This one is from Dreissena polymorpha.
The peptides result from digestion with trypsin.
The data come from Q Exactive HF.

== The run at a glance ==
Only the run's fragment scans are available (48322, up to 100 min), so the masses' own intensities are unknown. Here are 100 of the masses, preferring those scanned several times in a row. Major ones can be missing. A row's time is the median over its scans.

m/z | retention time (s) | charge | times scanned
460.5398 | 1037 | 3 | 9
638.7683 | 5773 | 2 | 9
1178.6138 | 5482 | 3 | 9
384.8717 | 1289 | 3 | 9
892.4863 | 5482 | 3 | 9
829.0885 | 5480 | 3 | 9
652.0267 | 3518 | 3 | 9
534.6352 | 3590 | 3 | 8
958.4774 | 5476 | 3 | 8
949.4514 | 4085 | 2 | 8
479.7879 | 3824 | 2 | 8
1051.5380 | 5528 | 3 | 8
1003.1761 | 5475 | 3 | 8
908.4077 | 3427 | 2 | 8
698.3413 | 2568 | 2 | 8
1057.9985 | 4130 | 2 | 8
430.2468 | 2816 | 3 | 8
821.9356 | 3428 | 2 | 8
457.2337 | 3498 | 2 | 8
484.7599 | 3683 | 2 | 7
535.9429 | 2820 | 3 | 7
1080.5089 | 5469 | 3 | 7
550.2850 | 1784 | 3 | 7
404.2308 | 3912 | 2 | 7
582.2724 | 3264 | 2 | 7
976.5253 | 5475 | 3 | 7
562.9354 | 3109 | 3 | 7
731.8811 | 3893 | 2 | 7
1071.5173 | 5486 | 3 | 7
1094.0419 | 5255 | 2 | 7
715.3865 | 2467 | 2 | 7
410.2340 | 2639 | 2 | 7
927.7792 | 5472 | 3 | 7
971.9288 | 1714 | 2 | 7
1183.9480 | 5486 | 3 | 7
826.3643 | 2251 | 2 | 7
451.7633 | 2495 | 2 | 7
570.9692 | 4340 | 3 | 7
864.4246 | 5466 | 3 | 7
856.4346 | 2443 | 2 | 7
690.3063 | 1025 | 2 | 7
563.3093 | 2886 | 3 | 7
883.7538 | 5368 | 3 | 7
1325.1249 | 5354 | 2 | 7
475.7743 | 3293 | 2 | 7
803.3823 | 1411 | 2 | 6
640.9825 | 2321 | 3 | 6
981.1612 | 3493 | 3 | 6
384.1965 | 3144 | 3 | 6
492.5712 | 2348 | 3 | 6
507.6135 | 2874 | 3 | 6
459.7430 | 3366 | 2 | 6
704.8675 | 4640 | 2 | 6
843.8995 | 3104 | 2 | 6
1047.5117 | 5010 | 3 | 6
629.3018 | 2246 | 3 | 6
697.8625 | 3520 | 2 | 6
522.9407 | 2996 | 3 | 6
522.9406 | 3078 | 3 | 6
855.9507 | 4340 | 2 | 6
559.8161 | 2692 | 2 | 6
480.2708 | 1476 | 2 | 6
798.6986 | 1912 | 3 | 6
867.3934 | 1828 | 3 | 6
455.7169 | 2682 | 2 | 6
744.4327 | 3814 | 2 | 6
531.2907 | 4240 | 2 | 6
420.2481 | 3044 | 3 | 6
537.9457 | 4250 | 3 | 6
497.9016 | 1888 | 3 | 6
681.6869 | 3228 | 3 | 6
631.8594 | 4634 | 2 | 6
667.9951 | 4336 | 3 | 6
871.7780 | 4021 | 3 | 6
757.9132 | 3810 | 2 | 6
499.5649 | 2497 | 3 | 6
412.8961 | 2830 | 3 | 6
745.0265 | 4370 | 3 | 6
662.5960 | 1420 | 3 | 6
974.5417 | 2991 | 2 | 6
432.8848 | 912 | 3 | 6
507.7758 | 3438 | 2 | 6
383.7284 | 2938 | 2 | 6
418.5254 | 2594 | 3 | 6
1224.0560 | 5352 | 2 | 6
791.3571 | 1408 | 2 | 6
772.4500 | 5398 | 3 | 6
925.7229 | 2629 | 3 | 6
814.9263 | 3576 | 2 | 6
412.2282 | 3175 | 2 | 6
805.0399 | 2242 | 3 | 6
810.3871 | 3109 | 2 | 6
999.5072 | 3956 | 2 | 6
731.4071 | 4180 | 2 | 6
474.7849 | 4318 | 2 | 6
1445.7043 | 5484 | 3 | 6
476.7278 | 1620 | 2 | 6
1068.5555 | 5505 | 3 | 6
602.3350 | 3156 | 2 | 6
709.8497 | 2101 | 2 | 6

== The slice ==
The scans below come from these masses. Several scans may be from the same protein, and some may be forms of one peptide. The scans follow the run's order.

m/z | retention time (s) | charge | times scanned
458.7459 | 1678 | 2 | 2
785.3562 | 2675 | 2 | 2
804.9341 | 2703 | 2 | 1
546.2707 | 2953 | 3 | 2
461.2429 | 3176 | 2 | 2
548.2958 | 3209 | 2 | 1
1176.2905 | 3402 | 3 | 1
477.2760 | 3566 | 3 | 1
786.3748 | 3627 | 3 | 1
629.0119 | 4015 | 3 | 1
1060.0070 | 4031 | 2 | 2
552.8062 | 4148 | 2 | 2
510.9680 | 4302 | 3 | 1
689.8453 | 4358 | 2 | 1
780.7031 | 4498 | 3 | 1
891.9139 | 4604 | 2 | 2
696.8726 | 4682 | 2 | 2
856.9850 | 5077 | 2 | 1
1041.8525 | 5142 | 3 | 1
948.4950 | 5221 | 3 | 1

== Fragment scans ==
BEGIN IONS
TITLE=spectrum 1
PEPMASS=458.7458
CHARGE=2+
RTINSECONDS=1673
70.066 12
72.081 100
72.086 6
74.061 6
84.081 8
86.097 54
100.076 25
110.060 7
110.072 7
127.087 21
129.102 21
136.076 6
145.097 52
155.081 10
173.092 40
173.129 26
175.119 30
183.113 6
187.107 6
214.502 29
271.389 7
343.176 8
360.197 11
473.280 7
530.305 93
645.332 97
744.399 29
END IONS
Best match: ATVDGINAR (prob. 0.99)
From: Cystatin domain-containing protein (DPMN_095017, A0A9D4L8G9)
Peak identities: imm V at 72.081, imm T at 74.061, imm L/I at 86.097, a2 at 145.097, b2-H2O at 155.081, b2 at 173.092, y1 at 175.119, y3-NH3 at 343.176, y3 at 360.197, y4 at 473.280, y5 at 530.305, y6 at 645.332, y7 at 744.399

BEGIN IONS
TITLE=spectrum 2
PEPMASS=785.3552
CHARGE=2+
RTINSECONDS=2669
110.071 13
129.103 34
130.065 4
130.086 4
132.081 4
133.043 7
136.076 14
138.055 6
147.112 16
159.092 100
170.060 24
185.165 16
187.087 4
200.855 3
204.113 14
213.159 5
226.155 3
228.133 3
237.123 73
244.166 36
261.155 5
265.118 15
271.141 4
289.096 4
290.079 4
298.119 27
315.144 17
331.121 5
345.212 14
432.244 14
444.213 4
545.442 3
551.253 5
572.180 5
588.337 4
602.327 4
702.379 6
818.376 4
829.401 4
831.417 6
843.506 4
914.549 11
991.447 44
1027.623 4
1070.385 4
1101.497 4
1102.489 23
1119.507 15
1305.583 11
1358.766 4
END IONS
Best match: TYWQC[Carbamidomethyl]ENGVSTPK (prob. 0.99)
From: Chitin-binding type-2 domain-containing protein (DPMN_064731, A0A9D4CE42)
Peak identities: y1-H2O at 129.103, y1-NH3 at 130.086, imm C(cam) at 133.043, imm Y at 136.076, y1 at 147.112, imm W at 159.092, y2-H2O at 226.155, a2 at 237.123, y2 at 244.166, b2 at 265.118, NGV internal at 271.141, QC[Carbamidomethyl] internal at 289.096, C[Carbamidomethyl]E internal at 290.079, WQ internal at 315.144, y3 at 345.212, y4 at 432.244, y10-H2O 2+ at 551.253, y6 at 588.337, y7 at 702.379, y8 at 831.417, y9 at 991.447, y10-H2O at 1101.497, y10-NH3 at 1102.489, y10 at 1119.507, y11 at 1305.583

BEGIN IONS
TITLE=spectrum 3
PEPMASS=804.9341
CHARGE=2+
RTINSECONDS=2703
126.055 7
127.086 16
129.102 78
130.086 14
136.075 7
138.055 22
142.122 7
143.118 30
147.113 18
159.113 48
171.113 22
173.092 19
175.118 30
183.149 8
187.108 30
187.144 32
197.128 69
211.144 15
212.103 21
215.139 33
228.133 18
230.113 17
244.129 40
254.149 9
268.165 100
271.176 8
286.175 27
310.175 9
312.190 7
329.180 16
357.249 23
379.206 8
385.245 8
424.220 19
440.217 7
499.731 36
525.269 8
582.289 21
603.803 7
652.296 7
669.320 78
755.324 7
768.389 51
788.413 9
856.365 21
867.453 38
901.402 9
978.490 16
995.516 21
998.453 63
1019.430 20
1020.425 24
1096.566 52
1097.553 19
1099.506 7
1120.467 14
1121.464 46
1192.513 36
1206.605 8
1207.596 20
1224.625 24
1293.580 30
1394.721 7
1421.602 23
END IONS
Best match: ITAVQTQVVSGTNYK (prob. 0.99)
From: Cystatin domain-containing protein (DPMN_095017, A0A9D4L8G9)
Peak identities: y1-H2O at 129.102, y1-NH3 at 130.086, imm Y at 136.075, AV-CO internal at 143.118, y1 at 147.113, AV internal at 171.113, TA internal at 173.092, a2 at 187.144, b2-H2O at 197.128, QT-H2O internal at 212.103, b2 at 215.139, VQ internal at 228.133, QT internal at 230.113, b3-H2O at 268.165, b3 at 286.175, y2 at 310.175, VQT internal at 329.180, a4 at 357.249, b4 at 385.245, y3 at 424.220, y4 at 525.269, y5 at 582.289, y11-H2O 2+ at 603.803, y6-NH3 at 652.296, y6 at 669.320, y7 at 768.389, y8 at 867.453, y9-NH3 at 978.490, y9 at 995.516, y10 at 1096.566, y11-H2O at 1206.605, y11-NH3 at 1207.596, y11 at 1224.625, y13 at 1394.721
Probably mixed in: SVGATATYTC[Carbamidomethyl]SEGFR, 2+, precursor 803.86. Ions: y1 at 175.118, b2 at 187.108, b3 at 244.129, y3 at 379.206, y7 at 856.365, y8 at 1019.430, y9 at 1120.467

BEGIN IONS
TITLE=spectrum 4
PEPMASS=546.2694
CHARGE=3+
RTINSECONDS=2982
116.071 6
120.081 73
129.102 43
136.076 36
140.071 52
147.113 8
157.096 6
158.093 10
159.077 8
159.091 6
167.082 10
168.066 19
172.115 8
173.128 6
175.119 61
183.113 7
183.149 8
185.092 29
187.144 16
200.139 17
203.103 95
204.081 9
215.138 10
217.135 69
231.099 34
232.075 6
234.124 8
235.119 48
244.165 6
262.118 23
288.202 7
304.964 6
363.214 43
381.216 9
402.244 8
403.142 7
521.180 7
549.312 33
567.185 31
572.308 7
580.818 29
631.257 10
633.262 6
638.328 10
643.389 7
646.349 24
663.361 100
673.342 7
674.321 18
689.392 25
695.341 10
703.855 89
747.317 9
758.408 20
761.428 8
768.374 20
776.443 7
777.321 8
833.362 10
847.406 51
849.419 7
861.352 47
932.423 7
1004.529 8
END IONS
Best match: TEMDRNNINFNIR (prob. 0.99)
From: Chitin-binding type-2 domain-containing protein (DPMN_064731, A0A9D4CE42)
Peak identities: imm F at 120.081, y1-NH3 at 158.093, y1 at 175.119, a2 at 203.103, b2 at 231.099, NF-CO internal at 234.124, NF internal at 262.118, y2 at 288.202, y3 at 402.244, y4 at 549.312, y9-NH3 2+ at 572.308, y9 2+ at 580.818, b5 at 633.262, y10 2+ at 638.328, y5 at 663.361, y11-NH3 2+ at 695.341, y11 2+ at 703.855, b6 at 747.317, y12 2+ at 768.374, y6 at 776.443, a7 at 833.362, b7 at 861.352, y8 at 1004.529

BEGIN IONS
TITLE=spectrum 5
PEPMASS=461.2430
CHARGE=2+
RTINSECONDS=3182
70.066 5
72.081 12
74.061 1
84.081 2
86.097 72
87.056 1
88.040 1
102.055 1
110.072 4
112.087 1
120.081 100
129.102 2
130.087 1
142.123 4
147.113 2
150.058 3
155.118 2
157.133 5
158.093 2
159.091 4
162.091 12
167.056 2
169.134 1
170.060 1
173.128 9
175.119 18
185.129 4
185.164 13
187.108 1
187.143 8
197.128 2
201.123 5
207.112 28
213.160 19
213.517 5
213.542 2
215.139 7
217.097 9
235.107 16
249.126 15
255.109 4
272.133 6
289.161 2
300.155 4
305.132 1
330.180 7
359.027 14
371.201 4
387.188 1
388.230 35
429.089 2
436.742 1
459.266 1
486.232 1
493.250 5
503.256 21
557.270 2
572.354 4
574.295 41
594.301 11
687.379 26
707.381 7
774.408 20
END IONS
Best match: FSLADVNR (prob. 0.99)
From: Chitin-binding type-2 domain-containing protein (DPMN_064731, A0A9D4CE42)
Peak identities: imm V at 72.081, imm L/I at 86.097, imm N at 87.056, imm D at 88.040, imm R-NH3 at 112.087, imm F at 120.081, LA-CO internal at 157.133, y1-NH3 at 158.093, SL-CO internal at 173.128, y1 at 175.119, LA internal at 185.129, SL internal at 201.123, a2 at 207.112, b2-H2O at 217.097, b2 at 235.107, y2-NH3 at 272.133, y2 at 289.161, LAD internal at 300.155, b3-H2O at 330.180, y3-NH3 at 371.201, SLAD internal at 387.188, y3 at 388.230, y4-NH3 at 486.232, y4 at 503.256, y5-NH3 at 557.270, y5 at 574.295, y6 at 687.379, y7 at 774.408

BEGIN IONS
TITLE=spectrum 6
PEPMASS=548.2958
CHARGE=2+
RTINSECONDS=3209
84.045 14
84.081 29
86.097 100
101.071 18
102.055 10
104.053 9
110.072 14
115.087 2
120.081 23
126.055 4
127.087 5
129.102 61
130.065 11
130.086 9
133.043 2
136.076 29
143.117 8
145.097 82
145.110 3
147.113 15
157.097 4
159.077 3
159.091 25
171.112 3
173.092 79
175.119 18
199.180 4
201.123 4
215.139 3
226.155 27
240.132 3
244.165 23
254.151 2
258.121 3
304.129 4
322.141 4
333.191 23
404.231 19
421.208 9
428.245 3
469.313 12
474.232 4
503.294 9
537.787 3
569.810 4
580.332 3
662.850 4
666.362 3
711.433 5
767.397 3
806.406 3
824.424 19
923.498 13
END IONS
Best match: TAVGTYVAWK (prob. 0.99)
From: Chitin-binding type-2 domain-containing protein (DPMN_064731, A0A9D4CE42)
Peak identities: imm K-NH3 at 84.081, y1-H2O at 129.102, y1-NH3 at 130.086, imm Y at 136.076, AV-CO internal at 143.117, a2 at 145.097, y1 at 147.113, VG internal at 157.097, GT internal at 159.077, imm W at 159.091, AV internal at 171.112, b2 at 173.092, a3 at 244.165, b3-H2O at 254.151, AW internal at 258.121, GTY-H2O internal at 304.129, GTY internal at 322.141, y2 at 333.191, y3 at 404.231, VGTY internal at 421.208, y4 at 503.294, y5 at 666.362, y7 at 824.424, y8 at 923.498

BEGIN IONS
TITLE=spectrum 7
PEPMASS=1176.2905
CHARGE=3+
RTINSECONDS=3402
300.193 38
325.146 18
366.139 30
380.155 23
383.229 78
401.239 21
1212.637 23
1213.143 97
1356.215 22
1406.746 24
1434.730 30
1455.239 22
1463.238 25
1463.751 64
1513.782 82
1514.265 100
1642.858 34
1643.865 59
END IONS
Best match: TVVTVTGGTGTQPVQTGTPDRTVVTVTGGTGTQPVR picked at isotope +1 (prob. 0.90)
From: Chitin-binding type-2 domain-containing protein (DPMN_064731, A0A9D4CE42)
Peak identities: b3 at 300.193, b4-H2O at 383.229, b4 at 401.239, y24 2+ at 1212.637, y24 2+ isotope at 1213.143, b28 2+ at 1356.215, y29 2+ at 1434.730, b31-NH3 2+ at 1455.239, y30 2+ at 1463.238, b31 2+ at 1463.751, y31 2+ at 1513.782, b32 2+ at 1514.265

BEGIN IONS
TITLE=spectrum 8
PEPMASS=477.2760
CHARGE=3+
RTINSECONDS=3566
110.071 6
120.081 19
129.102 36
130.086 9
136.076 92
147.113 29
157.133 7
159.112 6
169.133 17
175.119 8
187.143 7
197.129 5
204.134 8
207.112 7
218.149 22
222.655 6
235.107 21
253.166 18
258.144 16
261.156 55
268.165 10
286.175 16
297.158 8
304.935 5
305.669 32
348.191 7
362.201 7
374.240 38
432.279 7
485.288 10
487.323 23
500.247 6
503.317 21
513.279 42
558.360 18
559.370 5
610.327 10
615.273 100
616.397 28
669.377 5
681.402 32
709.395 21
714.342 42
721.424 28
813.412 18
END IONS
Best match: LRNEPVYALLGGK (prob. 0.99)
From: Mandelate racemase/muconate lactonizing enzyme C-terminal domain-containing protein (DPMN_032299, A0A9D4M4F7)
Peak identities: y1-H2O at 129.102, y1-NH3 at 130.086, imm Y at 136.076, y1 at 147.113, PV-CO internal at 169.133, PV internal at 197.129, y2 at 204.134, YA-CO internal at 207.112, YA internal at 235.107, b2-NH3 at 253.166, y3 at 261.156, b5-NH3 2+ at 297.158, b5 2+ at 305.669, YAL internal at 348.191, y4 at 374.240, y5 at 487.323, b4 at 513.279, y6 at 558.360, b5 at 610.327, a6 at 681.402, b6 at 709.395, y7 at 721.424
Probably mixed in: IRDDDVVLATLAK, 3+, precursor 476.94. Ions: y2 at 218.149, y4 at 432.279, b4 at 500.247, y5 at 503.317, b5 at 615.273, b6 at 714.342, b7 at 813.412

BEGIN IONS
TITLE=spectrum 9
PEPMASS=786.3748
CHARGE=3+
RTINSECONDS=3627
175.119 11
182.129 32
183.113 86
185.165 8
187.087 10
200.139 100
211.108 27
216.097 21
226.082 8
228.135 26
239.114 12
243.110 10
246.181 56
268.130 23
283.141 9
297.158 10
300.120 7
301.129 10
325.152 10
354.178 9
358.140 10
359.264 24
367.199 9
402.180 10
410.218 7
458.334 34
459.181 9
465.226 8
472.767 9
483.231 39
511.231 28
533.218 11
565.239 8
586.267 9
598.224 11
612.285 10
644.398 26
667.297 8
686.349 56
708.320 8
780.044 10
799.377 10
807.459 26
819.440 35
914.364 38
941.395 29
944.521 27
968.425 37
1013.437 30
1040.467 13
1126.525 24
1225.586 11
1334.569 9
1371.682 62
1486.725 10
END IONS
Best match: QVGGWTNQDPSDQHYADVLVK (prob. 0.90)
From: Cystatin domain-containing protein (DPMN_095017, A0A9D4L8G9)
Peak identities: a2 at 200.139, b2-NH3 at 211.108, TN internal at 216.097, b2 at 228.135, NQ internal at 243.110, y2 at 246.181, b3-NH3 at 268.130, DPS internal at 300.120, HY internal at 301.129, b4-NH3 at 325.152, y3 at 359.264, WTN internal at 402.180, y4 at 458.334, TNQD internal at 459.181, y8 2+ at 472.767, b5-NH3 at 511.231, PSDQH internal at 565.239, b6-NH3 at 612.285, y6 at 644.398, y12 2+ at 686.349, y14-NH3 2+ at 799.377, y7 at 807.459, b17-H2O 2+ at 941.395, y8 at 944.521, b9-H2O at 968.425, y12 at 1371.682, y13 at 1486.725

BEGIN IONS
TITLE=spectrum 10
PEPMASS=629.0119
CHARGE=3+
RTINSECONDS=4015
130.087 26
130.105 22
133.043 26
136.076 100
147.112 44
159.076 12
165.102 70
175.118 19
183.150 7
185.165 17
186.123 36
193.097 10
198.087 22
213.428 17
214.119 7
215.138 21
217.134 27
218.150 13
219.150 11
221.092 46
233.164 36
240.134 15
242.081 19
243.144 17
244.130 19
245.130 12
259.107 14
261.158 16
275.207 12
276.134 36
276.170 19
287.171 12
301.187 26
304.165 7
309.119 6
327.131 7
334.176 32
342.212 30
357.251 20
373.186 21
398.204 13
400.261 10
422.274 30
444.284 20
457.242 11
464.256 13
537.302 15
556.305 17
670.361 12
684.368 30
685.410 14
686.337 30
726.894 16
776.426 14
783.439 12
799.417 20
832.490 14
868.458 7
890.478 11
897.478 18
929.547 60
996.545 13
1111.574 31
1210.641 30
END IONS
Best match: YGIVGGKVDVKVFDFNK (prob. 0.99)
From: EGF-like domain-containing protein (DPMN_149516, A0A9D4FBH5)
Peak identities: y1-NH3 at 130.087, imm Y at 136.076, y1 at 147.112, a2 at 193.097, VGG internal at 214.119, b2 at 221.092, y2-H2O at 243.144, y2-NH3 at 244.130, y2 at 261.158, b3 at 334.176, VGGK internal at 342.212, y13 2+ at 726.894, y14 2+ at 776.426, y7 at 897.478, y8 at 996.545, y9 at 1111.574, y10 at 1210.641

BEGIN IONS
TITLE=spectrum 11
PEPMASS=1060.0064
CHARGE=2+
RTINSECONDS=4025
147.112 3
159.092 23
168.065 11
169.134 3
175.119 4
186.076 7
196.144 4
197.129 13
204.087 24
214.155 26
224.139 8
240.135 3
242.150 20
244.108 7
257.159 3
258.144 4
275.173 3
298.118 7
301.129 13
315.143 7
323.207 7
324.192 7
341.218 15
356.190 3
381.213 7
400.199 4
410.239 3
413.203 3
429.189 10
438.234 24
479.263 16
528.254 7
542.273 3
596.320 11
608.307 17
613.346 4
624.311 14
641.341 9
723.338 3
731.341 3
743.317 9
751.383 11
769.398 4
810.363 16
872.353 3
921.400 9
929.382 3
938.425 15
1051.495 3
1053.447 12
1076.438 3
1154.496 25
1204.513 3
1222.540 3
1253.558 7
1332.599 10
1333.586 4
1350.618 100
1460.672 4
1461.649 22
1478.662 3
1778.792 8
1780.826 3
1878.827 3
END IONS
Best match: QLVGGWQPVTDQSDEGFQK (prob. 0.99)
From: Cystatin domain-containing protein (DPMN_095017, A0A9D4L8G9)
Peak identities: y1 at 147.112, imm W at 159.092, PV-CO internal at 169.134, PV internal at 197.129, a2 at 214.155, b2-H2O at 224.139, b2 at 242.150, GW internal at 244.108, y2-H2O at 257.159, y2-NH3 at 258.144, y2 at 275.173, GGW internal at 301.129, WQ internal at 315.143, b3-H2O at 323.207, b3-NH3 at 324.192, b3 at 341.218, b4-NH3 at 381.213, VGGW internal at 400.199, PVTD internal at 413.203, GGWQ internal at 429.189, b5-NH3 at 438.234, y4 at 479.263, y5 at 608.307, a6 at 613.346, b6-NH3 at 624.311, b6 at 641.341, y6 at 723.338, y13-NH3 2+ at 731.341, b7-H2O at 751.383, b7 at 769.398, y7 at 810.363, y8-NH3 at 921.400, y8 at 938.425, precursor-NH3 2+ at 1051.495, y9 at 1053.447, y10 at 1154.496, y11 at 1253.558, y12-H2O at 1332.599, y12-NH3 at 1333.586, y12 at 1350.618, y13-H2O at 1460.672, y13-NH3 at 1461.649, y13 at 1478.662, y16 at 1778.792

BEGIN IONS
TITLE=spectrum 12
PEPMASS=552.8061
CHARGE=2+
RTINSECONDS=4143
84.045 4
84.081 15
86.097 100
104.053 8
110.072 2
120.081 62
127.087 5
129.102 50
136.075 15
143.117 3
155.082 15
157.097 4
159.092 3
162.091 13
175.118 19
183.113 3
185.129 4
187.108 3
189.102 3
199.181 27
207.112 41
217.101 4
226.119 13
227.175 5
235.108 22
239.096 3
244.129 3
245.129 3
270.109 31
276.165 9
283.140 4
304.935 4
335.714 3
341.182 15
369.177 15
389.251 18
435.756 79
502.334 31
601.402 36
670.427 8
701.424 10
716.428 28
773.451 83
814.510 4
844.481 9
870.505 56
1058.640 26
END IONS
Best match: FSPGDVLLTR (prob. 0.99)
From: Chitin-binding type-2 domain-containing protein (DPMN_064731, A0A9D4CE42)
Peak identities: imm L/I at 86.097, imm F at 120.081, PG-CO internal at 127.087, PG internal at 155.082, y1 at 175.118, LL-CO internal at 199.181, a2 at 207.112, LL internal at 227.175, b2 at 235.108, PGD internal at 270.109, y2 at 276.165, PGDV internal at 369.177, y3 at 389.251, y8 2+ at 435.756, y4 at 502.334, y5 at 601.402, y6 at 716.428, y7 at 773.451, y8 at 870.505

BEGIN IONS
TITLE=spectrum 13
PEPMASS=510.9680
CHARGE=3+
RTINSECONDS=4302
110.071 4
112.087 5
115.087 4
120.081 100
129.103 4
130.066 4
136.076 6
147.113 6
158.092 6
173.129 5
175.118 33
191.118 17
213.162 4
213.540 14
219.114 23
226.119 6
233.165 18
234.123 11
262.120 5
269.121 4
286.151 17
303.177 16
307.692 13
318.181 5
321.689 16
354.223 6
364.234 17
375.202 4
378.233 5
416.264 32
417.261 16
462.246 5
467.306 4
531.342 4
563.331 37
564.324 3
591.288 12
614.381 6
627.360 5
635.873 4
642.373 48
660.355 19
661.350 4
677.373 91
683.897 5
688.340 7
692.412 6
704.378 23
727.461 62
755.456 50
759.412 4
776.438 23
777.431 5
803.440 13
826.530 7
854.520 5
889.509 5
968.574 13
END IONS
Best match: FLRPQLVNFLQR (prob. 0.99)
From: Chitin-binding type-2 domain-containing protein (DPMN_064731, A0A9D4CE42)
Peak identities: imm R-NH3 at 112.087, imm F at 120.081, y1-NH3 at 158.092, y1 at 175.118, PQ internal at 226.119, a2 at 233.165, NF-CO internal at 234.123, NF internal at 262.120, y2-NH3 at 286.151, y2 at 303.177, b5 2+ at 321.689, NFL internal at 375.202, b6 2+ at 378.233, y3 at 416.264, b3 at 417.261, y4 at 563.331, a5 at 614.381, y10-NH3 2+ at 627.360, y10 2+ at 635.873, b5 at 642.373, y5-NH3 at 660.355, y5 at 677.373, y11-NH3 2+ at 683.897, y11 2+ at 692.412, a6 at 727.461, b6 at 755.456, y6-NH3 at 759.412, y6 at 776.438, a7 at 826.530, b7 at 854.520, b8 at 968.574
Probably mixed in: AFVLEVMGR, 2+, precursor 511.28. Ions: b2 at 219.114, b3 at 318.181, y4 at 462.246, y5 at 591.288, y6 at 704.378, y7 at 803.440

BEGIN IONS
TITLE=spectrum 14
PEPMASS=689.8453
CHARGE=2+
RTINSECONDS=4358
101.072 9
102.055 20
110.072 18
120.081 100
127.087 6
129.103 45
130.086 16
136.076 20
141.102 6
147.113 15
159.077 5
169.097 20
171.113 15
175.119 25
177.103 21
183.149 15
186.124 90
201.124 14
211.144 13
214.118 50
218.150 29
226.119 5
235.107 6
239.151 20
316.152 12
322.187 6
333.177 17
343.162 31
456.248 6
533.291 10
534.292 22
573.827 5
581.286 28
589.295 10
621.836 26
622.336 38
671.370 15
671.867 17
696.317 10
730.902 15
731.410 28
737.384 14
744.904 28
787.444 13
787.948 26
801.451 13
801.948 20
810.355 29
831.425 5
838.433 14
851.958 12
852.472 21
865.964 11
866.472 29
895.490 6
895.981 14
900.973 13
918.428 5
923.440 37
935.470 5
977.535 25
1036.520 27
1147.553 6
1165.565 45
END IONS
Best match: NVELLNDQMFR (prob. 0.99)
From: Mandelate racemase/muconate lactonizing enzyme C-terminal domain-containing protein (DPMN_032299, A0A9D4M4F7)
Peak identities: imm Q at 101.072, imm E at 102.055, imm F at 120.081, y1 at 175.119, a2 at 186.124, b2 at 214.118, y2 at 322.187, b3 at 343.162, b4 at 456.248, y4 at 581.286, y5 at 696.317, y6 at 810.355, y7 at 923.440, y8 at 1036.520, y9-H2O at 1147.553, y9 at 1165.565

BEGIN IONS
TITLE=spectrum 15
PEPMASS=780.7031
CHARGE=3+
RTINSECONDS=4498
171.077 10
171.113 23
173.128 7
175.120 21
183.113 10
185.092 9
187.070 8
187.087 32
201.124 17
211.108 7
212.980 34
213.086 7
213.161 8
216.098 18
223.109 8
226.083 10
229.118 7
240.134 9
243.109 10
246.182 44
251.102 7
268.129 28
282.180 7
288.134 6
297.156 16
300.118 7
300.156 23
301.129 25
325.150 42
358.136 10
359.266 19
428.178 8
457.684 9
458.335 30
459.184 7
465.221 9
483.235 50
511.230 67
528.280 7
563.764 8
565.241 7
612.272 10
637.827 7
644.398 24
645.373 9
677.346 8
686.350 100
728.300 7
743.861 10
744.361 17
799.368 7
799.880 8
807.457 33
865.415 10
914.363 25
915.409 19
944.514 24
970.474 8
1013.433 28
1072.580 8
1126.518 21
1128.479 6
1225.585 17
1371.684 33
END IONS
Relative to scan 9, the neutral mass is about 17.02 Da lighter. Shared peaks include that scan's y2, y3, y4, y6, y7, y8, y12 and y12 2+.
Best match: [Gln->pyro-Glu]-QVGGWTNQDPSDQHYADVLVK (prob. 0.99)
From: Cystatin domain-containing protein (DPMN_095017, A0A9D4L8G9)
Peak identities: a2 at 183.113, PS internal at 185.092, AD internal at 187.070, b2 at 211.108, DP internal at 213.086, VL internal at 213.161, TN internal at 216.098, a3 at 240.134, NQ internal at 243.109, y2 at 246.182, b3-NH3 at 251.102, b3 at 268.129, WT internal at 288.134, a4 at 297.156, DPS internal at 300.118, HY internal at 301.129, b4 at 325.150, NQD internal at 358.136, y3 at 359.266, QDPS internal at 428.178, y4 at 458.335, TNQD internal at 459.184, a5 at 483.235, b5 at 511.230, y9-NH3 2+ at 528.280, PSDQH internal at 565.241, b6 at 612.272, y11 2+ at 637.827, y6 at 644.398, y12-H2O 2+ at 677.346, y12 2+ at 686.350, PSDQHY internal at 728.300, y13 2+ at 743.861, y13 2+ isotope at 744.361, y14-NH3 2+ at 799.368, y7 at 807.457, y8 at 944.514, y9 at 1072.580, y12 at 1371.684

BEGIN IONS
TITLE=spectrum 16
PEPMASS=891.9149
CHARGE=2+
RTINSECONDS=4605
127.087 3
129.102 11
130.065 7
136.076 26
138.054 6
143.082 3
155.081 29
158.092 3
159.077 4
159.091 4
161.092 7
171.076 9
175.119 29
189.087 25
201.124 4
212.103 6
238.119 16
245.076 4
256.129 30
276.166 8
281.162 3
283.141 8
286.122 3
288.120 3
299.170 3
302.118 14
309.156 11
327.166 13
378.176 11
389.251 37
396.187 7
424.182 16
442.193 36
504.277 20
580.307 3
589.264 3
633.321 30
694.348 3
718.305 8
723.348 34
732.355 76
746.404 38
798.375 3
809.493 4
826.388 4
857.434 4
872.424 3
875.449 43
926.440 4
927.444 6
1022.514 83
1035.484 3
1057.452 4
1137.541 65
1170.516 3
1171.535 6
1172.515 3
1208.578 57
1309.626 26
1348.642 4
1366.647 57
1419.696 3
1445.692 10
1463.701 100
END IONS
Best match: TSMPGTADFEIEDLTR (prob. 0.99)
From: Chitin-binding type-2 domain-containing protein (DPMN_064731, A0A9D4CE42)
Peak identities: PG-CO internal at 127.087, PG internal at 155.081, y1-NH3 at 158.092, GT internal at 159.077, a2 at 161.092, b2-H2O at 171.076, y1 at 175.119, b2 at 189.087, PGT-H2O internal at 238.119, ED internal at 245.076, PGT internal at 256.129, y2 at 276.166, MPG internal at 286.122, TAD internal at 288.120, b3-H2O at 302.118, PGTA internal at 327.166, y3 at 389.251, PGTAD internal at 442.193, y4 at 504.277, PGTADF internal at 589.264, y5 at 633.321, y13-H2O 2+ at 723.348, y13 2+ at 732.355, y6 at 746.404, y7-H2O at 857.434, y7 at 875.449, y8 at 1022.514, y9 at 1137.541, y10 at 1208.578, y11 at 1309.626, y12-H2O at 1348.642, y12 at 1366.647, y13-H2O at 1445.692, y13 at 1463.701
Probably mixed in: IDYVAAHTYFC[Carbamidomethyl]SADETMNYLER, 3+, precursor 890.39. Ions: y4 at 580.307, y5 at 694.348, y7 at 926.440, y9 at 1170.516

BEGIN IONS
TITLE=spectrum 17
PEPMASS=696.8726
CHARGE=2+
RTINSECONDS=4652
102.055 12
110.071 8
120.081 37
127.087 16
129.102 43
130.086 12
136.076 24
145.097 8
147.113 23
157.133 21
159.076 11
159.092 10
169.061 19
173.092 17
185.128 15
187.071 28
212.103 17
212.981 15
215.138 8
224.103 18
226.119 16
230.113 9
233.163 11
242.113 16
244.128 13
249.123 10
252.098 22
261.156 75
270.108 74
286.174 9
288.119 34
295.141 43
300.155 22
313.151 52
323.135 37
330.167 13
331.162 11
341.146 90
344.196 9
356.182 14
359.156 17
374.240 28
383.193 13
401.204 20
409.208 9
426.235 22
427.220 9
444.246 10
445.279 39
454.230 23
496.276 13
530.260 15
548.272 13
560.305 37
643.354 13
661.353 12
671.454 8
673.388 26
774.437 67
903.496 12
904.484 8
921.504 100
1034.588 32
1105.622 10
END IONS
Best match: EGTALFTLDALNK (prob. 0.99)
From: Chitin-binding type-2 domain-containing protein (DPMN_064731, A0A9D4CE42)
Peak identities: a1 at 102.055, imm F at 120.081, y1-H2O at 129.102, y1-NH3 at 130.086, TA-CO internal at 145.097, y1 at 147.113, AL-CO internal at 157.133, a2 at 159.076, b2-H2O at 169.061, TA internal at 173.092, AL internal at 185.128, b2 at 187.071, GTA-H2O internal at 212.103, TL internal at 215.138, GTA internal at 230.113, y2-NH3 at 244.128, FT internal at 249.123, y2 at 261.156, b3-H2O at 270.108, TAL internal at 286.174, b3 at 288.119, LDA internal at 300.155, TLD internal at 330.167, a4 at 331.162, b4-H2O at 341.146, b4 at 359.156, y3 at 374.240, TLDA internal at 401.204, y4 at 445.279, b5-H2O at 454.230, y5 at 560.305, y6 at 673.388, y7 at 774.437, y8-H2O at 903.496, y8-NH3 at 904.484, y8 at 921.504, y9 at 1034.588, y10 at 1105.622

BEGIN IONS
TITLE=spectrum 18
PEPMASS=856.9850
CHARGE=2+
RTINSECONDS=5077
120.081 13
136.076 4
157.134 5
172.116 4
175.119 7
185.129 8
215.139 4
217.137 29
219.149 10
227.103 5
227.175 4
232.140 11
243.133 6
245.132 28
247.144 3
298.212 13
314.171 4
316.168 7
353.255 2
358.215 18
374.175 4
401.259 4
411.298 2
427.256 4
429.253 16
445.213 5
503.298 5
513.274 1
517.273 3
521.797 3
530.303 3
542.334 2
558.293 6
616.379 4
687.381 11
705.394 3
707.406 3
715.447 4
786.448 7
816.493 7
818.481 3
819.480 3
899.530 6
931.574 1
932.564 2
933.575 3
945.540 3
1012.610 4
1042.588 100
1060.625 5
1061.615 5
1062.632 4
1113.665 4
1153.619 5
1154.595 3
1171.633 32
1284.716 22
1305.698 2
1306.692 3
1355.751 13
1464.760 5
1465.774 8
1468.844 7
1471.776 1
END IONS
Best match: MILALEPETVLTGGLR (prob. 0.99)
From: Chitin-binding type-2 domain-containing protein (DPMN_064731, A0A9D4CE42)
Peak identities: LA-CO internal at 157.134, y1 at 175.119, LA internal at 185.129, LT internal at 215.139, a2 at 217.137, EP internal at 227.103, IL internal at 227.175, LE internal at 243.133, b2 at 245.132, ILA internal at 298.212, ALE internal at 314.171, b3 at 358.215, a4 at 401.259, ILAL internal at 411.298, LALE internal at 427.256, b4 at 429.253, y5 at 503.298, y10 2+ at 521.797, b5 at 542.334, y6 at 616.379, y7 at 715.447, y8 at 816.493, y9 at 945.540, y10 at 1042.588, y11-H2O at 1153.619, y11-NH3 at 1154.595, y11 at 1171.633, y12 at 1284.716, y13 at 1355.751, y14 at 1468.844

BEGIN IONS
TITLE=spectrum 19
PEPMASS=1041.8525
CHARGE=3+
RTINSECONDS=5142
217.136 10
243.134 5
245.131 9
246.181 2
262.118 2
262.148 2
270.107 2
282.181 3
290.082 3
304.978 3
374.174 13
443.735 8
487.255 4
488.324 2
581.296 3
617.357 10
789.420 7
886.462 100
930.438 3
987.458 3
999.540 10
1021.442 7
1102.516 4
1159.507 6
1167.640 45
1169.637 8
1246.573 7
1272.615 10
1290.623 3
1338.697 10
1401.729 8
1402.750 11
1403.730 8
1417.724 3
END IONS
Best match: MLELMTTQGINFNYQGNPALPGDEILSR picked at isotope +1 (prob. 0.85); else another sequence or form (prob. 0.15)
From: Chitin-binding type-2 domain-containing protein (DPMN_064731, A0A9D4CE42)
Peak identities: a2 at 217.136, LE internal at 243.134, b2 at 245.131, NF internal at 262.118, y2 at 262.148, PGD internal at 270.107, PAL internal at 282.181, b3 at 374.174, y8 2+ at 443.735, b4 at 487.255, y4 at 488.324, y5 at 617.357, y7 at 789.420, y8 at 886.462, b8-H2O at 930.438, b9-H2O at 987.458, y9 at 999.540, y11 at 1167.640, y13 at 1338.697

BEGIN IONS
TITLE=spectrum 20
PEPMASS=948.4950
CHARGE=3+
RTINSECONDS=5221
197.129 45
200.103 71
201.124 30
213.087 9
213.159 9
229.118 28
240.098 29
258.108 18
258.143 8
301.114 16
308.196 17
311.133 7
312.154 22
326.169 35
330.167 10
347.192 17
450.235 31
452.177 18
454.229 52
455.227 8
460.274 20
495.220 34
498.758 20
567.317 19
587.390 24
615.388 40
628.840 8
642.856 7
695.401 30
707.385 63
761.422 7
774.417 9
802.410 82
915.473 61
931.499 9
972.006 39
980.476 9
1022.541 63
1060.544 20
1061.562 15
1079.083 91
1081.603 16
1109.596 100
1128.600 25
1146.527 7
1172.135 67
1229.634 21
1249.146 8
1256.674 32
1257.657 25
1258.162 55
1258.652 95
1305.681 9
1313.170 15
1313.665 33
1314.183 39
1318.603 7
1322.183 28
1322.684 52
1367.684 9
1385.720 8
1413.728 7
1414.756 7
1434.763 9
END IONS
Best match: AQQGDSVLTIGMIDEMISQIPQGVRR picked at isotope +1 (prob. 0.90)
From: Chitin-binding type-2 domain-containing protein (DPMN_064731, A0A9D4CE42)
Peak identities: b2 at 200.103, QGD internal at 301.114, b3-NH3 at 311.133, y11 2+ at 642.856, y6-NH3 at 695.401, y12 2+ at 707.385, y16 2+ at 915.473, y17 2+ at 972.006, y18 2+ at 1022.541, y19 2+ at 1079.083, y20 2+ at 1128.600, y21 2+ at 1172.135, y22 2+ at 1229.634, y23-H2O 2+ at 1249.146, y23 2+ at 1258.162, y24-H2O 2+ at 1313.170, y24-NH3 2+ at 1313.665, y24 2+ at 1322.183, y24 2+ isotope at 1322.684

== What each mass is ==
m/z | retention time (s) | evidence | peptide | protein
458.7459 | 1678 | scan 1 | ATVDGINAR | Cystatin domain-containing protein (A0A9D4L8G9)
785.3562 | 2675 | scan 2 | TYWQC[Carbamidomethyl]ENGVSTPK | Chitin-binding type-2 domain-containing protein (A0A9D4CE42)
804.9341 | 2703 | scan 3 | ITAVQTQVVSGTNYK | Cystatin domain-containing protein (A0A9D4L8G9)
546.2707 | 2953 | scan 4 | TEMDRNNINFNIR | Chitin-binding type-2 domain-containing protein (A0A9D4CE42)
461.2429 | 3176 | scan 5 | FSLADVNR | Chitin-binding type-2 domain-containing protein (A0A9D4CE42)
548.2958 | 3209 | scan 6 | TAVGTYVAWK | Chitin-binding type-2 domain-containing protein (A0A9D4CE42)
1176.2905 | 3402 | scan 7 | TVVTVTGGTGTQPVQTGTPDRTVVTVTGGTGTQPVR picked at isotope +1 | Chitin-binding type-2 domain-containing protein (A0A9D4CE42)
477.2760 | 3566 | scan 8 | LRNEPVYALLGGK | Mandelate racemase/muconate lactonizing enzyme C-terminal domain-containing protein (A0A9D4M4F7)
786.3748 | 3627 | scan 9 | QVGGWTNQDPSDQHYADVLVK | Cystatin domain-containing protein (A0A9D4L8G9)
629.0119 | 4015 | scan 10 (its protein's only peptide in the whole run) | YGIVGGKVDVKVFDFNK | EGF-like domain-containing protein (A0A9D4FBH5) (rests on one peptide)
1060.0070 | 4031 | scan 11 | QLVGGWQPVTDQSDEGFQK | Cystatin domain-containing protein (A0A9D4L8G9)
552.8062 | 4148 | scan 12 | FSPGDVLLTR | Chitin-binding type-2 domain-containing protein (A0A9D4CE42)
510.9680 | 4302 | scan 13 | FLRPQLVNFLQR | Chitin-binding type-2 domain-containing protein (A0A9D4CE42)
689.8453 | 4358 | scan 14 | NVELLNDQMFR | Mandelate racemase/muconate lactonizing enzyme C-terminal domain-containing protein (A0A9D4M4F7)
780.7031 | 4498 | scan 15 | [Gln->pyro-Glu]-QVGGWTNQDPSDQHYADVLVK | Cystatin domain-containing protein (A0A9D4L8G9)
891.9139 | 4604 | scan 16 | TSMPGTADFEIEDLTR | Chitin-binding type-2 domain-containing protein (A0A9D4CE42)
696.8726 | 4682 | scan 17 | EGTALFTLDALNK | Chitin-binding type-2 domain-containing protein (A0A9D4CE42)
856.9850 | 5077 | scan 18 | MILALEPETVLTGGLR | Chitin-binding type-2 domain-containing protein (A0A9D4CE42)
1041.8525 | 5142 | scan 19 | MLELMTTQGINFNYQGNPALPGDEILSR picked at isotope +1 | Chitin-binding type-2 domain-containing protein (A0A9D4CE42)
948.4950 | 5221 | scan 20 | AQQGDSVLTIGMIDEMISQIPQGVRR picked at isotope +1 | Chitin-binding type-2 domain-containing protein (A0A9D4CE42)

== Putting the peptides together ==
- Scans 1, 3, 9, 11 and 15: 4 peptides of Cystatin domain-containing protein (DPMN_095017, A0A9D4L8G9). These scans cover residues 201-221, 237-251, 288-306 and 310-318 of its 446 residues.
- Scans 2, 4, 5, 6, 7, 12, 13, 16, 17, 18, 19 and 20: 12 peptides of Chitin-binding type-2 domain-containing protein (DPMN_064731, A0A9D4CE42). These scans cover residues 1-28, 49-61, 158-173, 204-245, 309-321, 391-400, 488-499, 546-553, 1150-1185, 1289-1298 and 1351-1363 of its 1800 residues.
- Scans 8 and 14: 2 peptides of Mandelate racemase/muconate lactonizing enzyme C-terminal domain-containing protein (DPMN_032299, A0A9D4M4F7). These scans cover residues 110-120 and 149-161 of its 427 residues.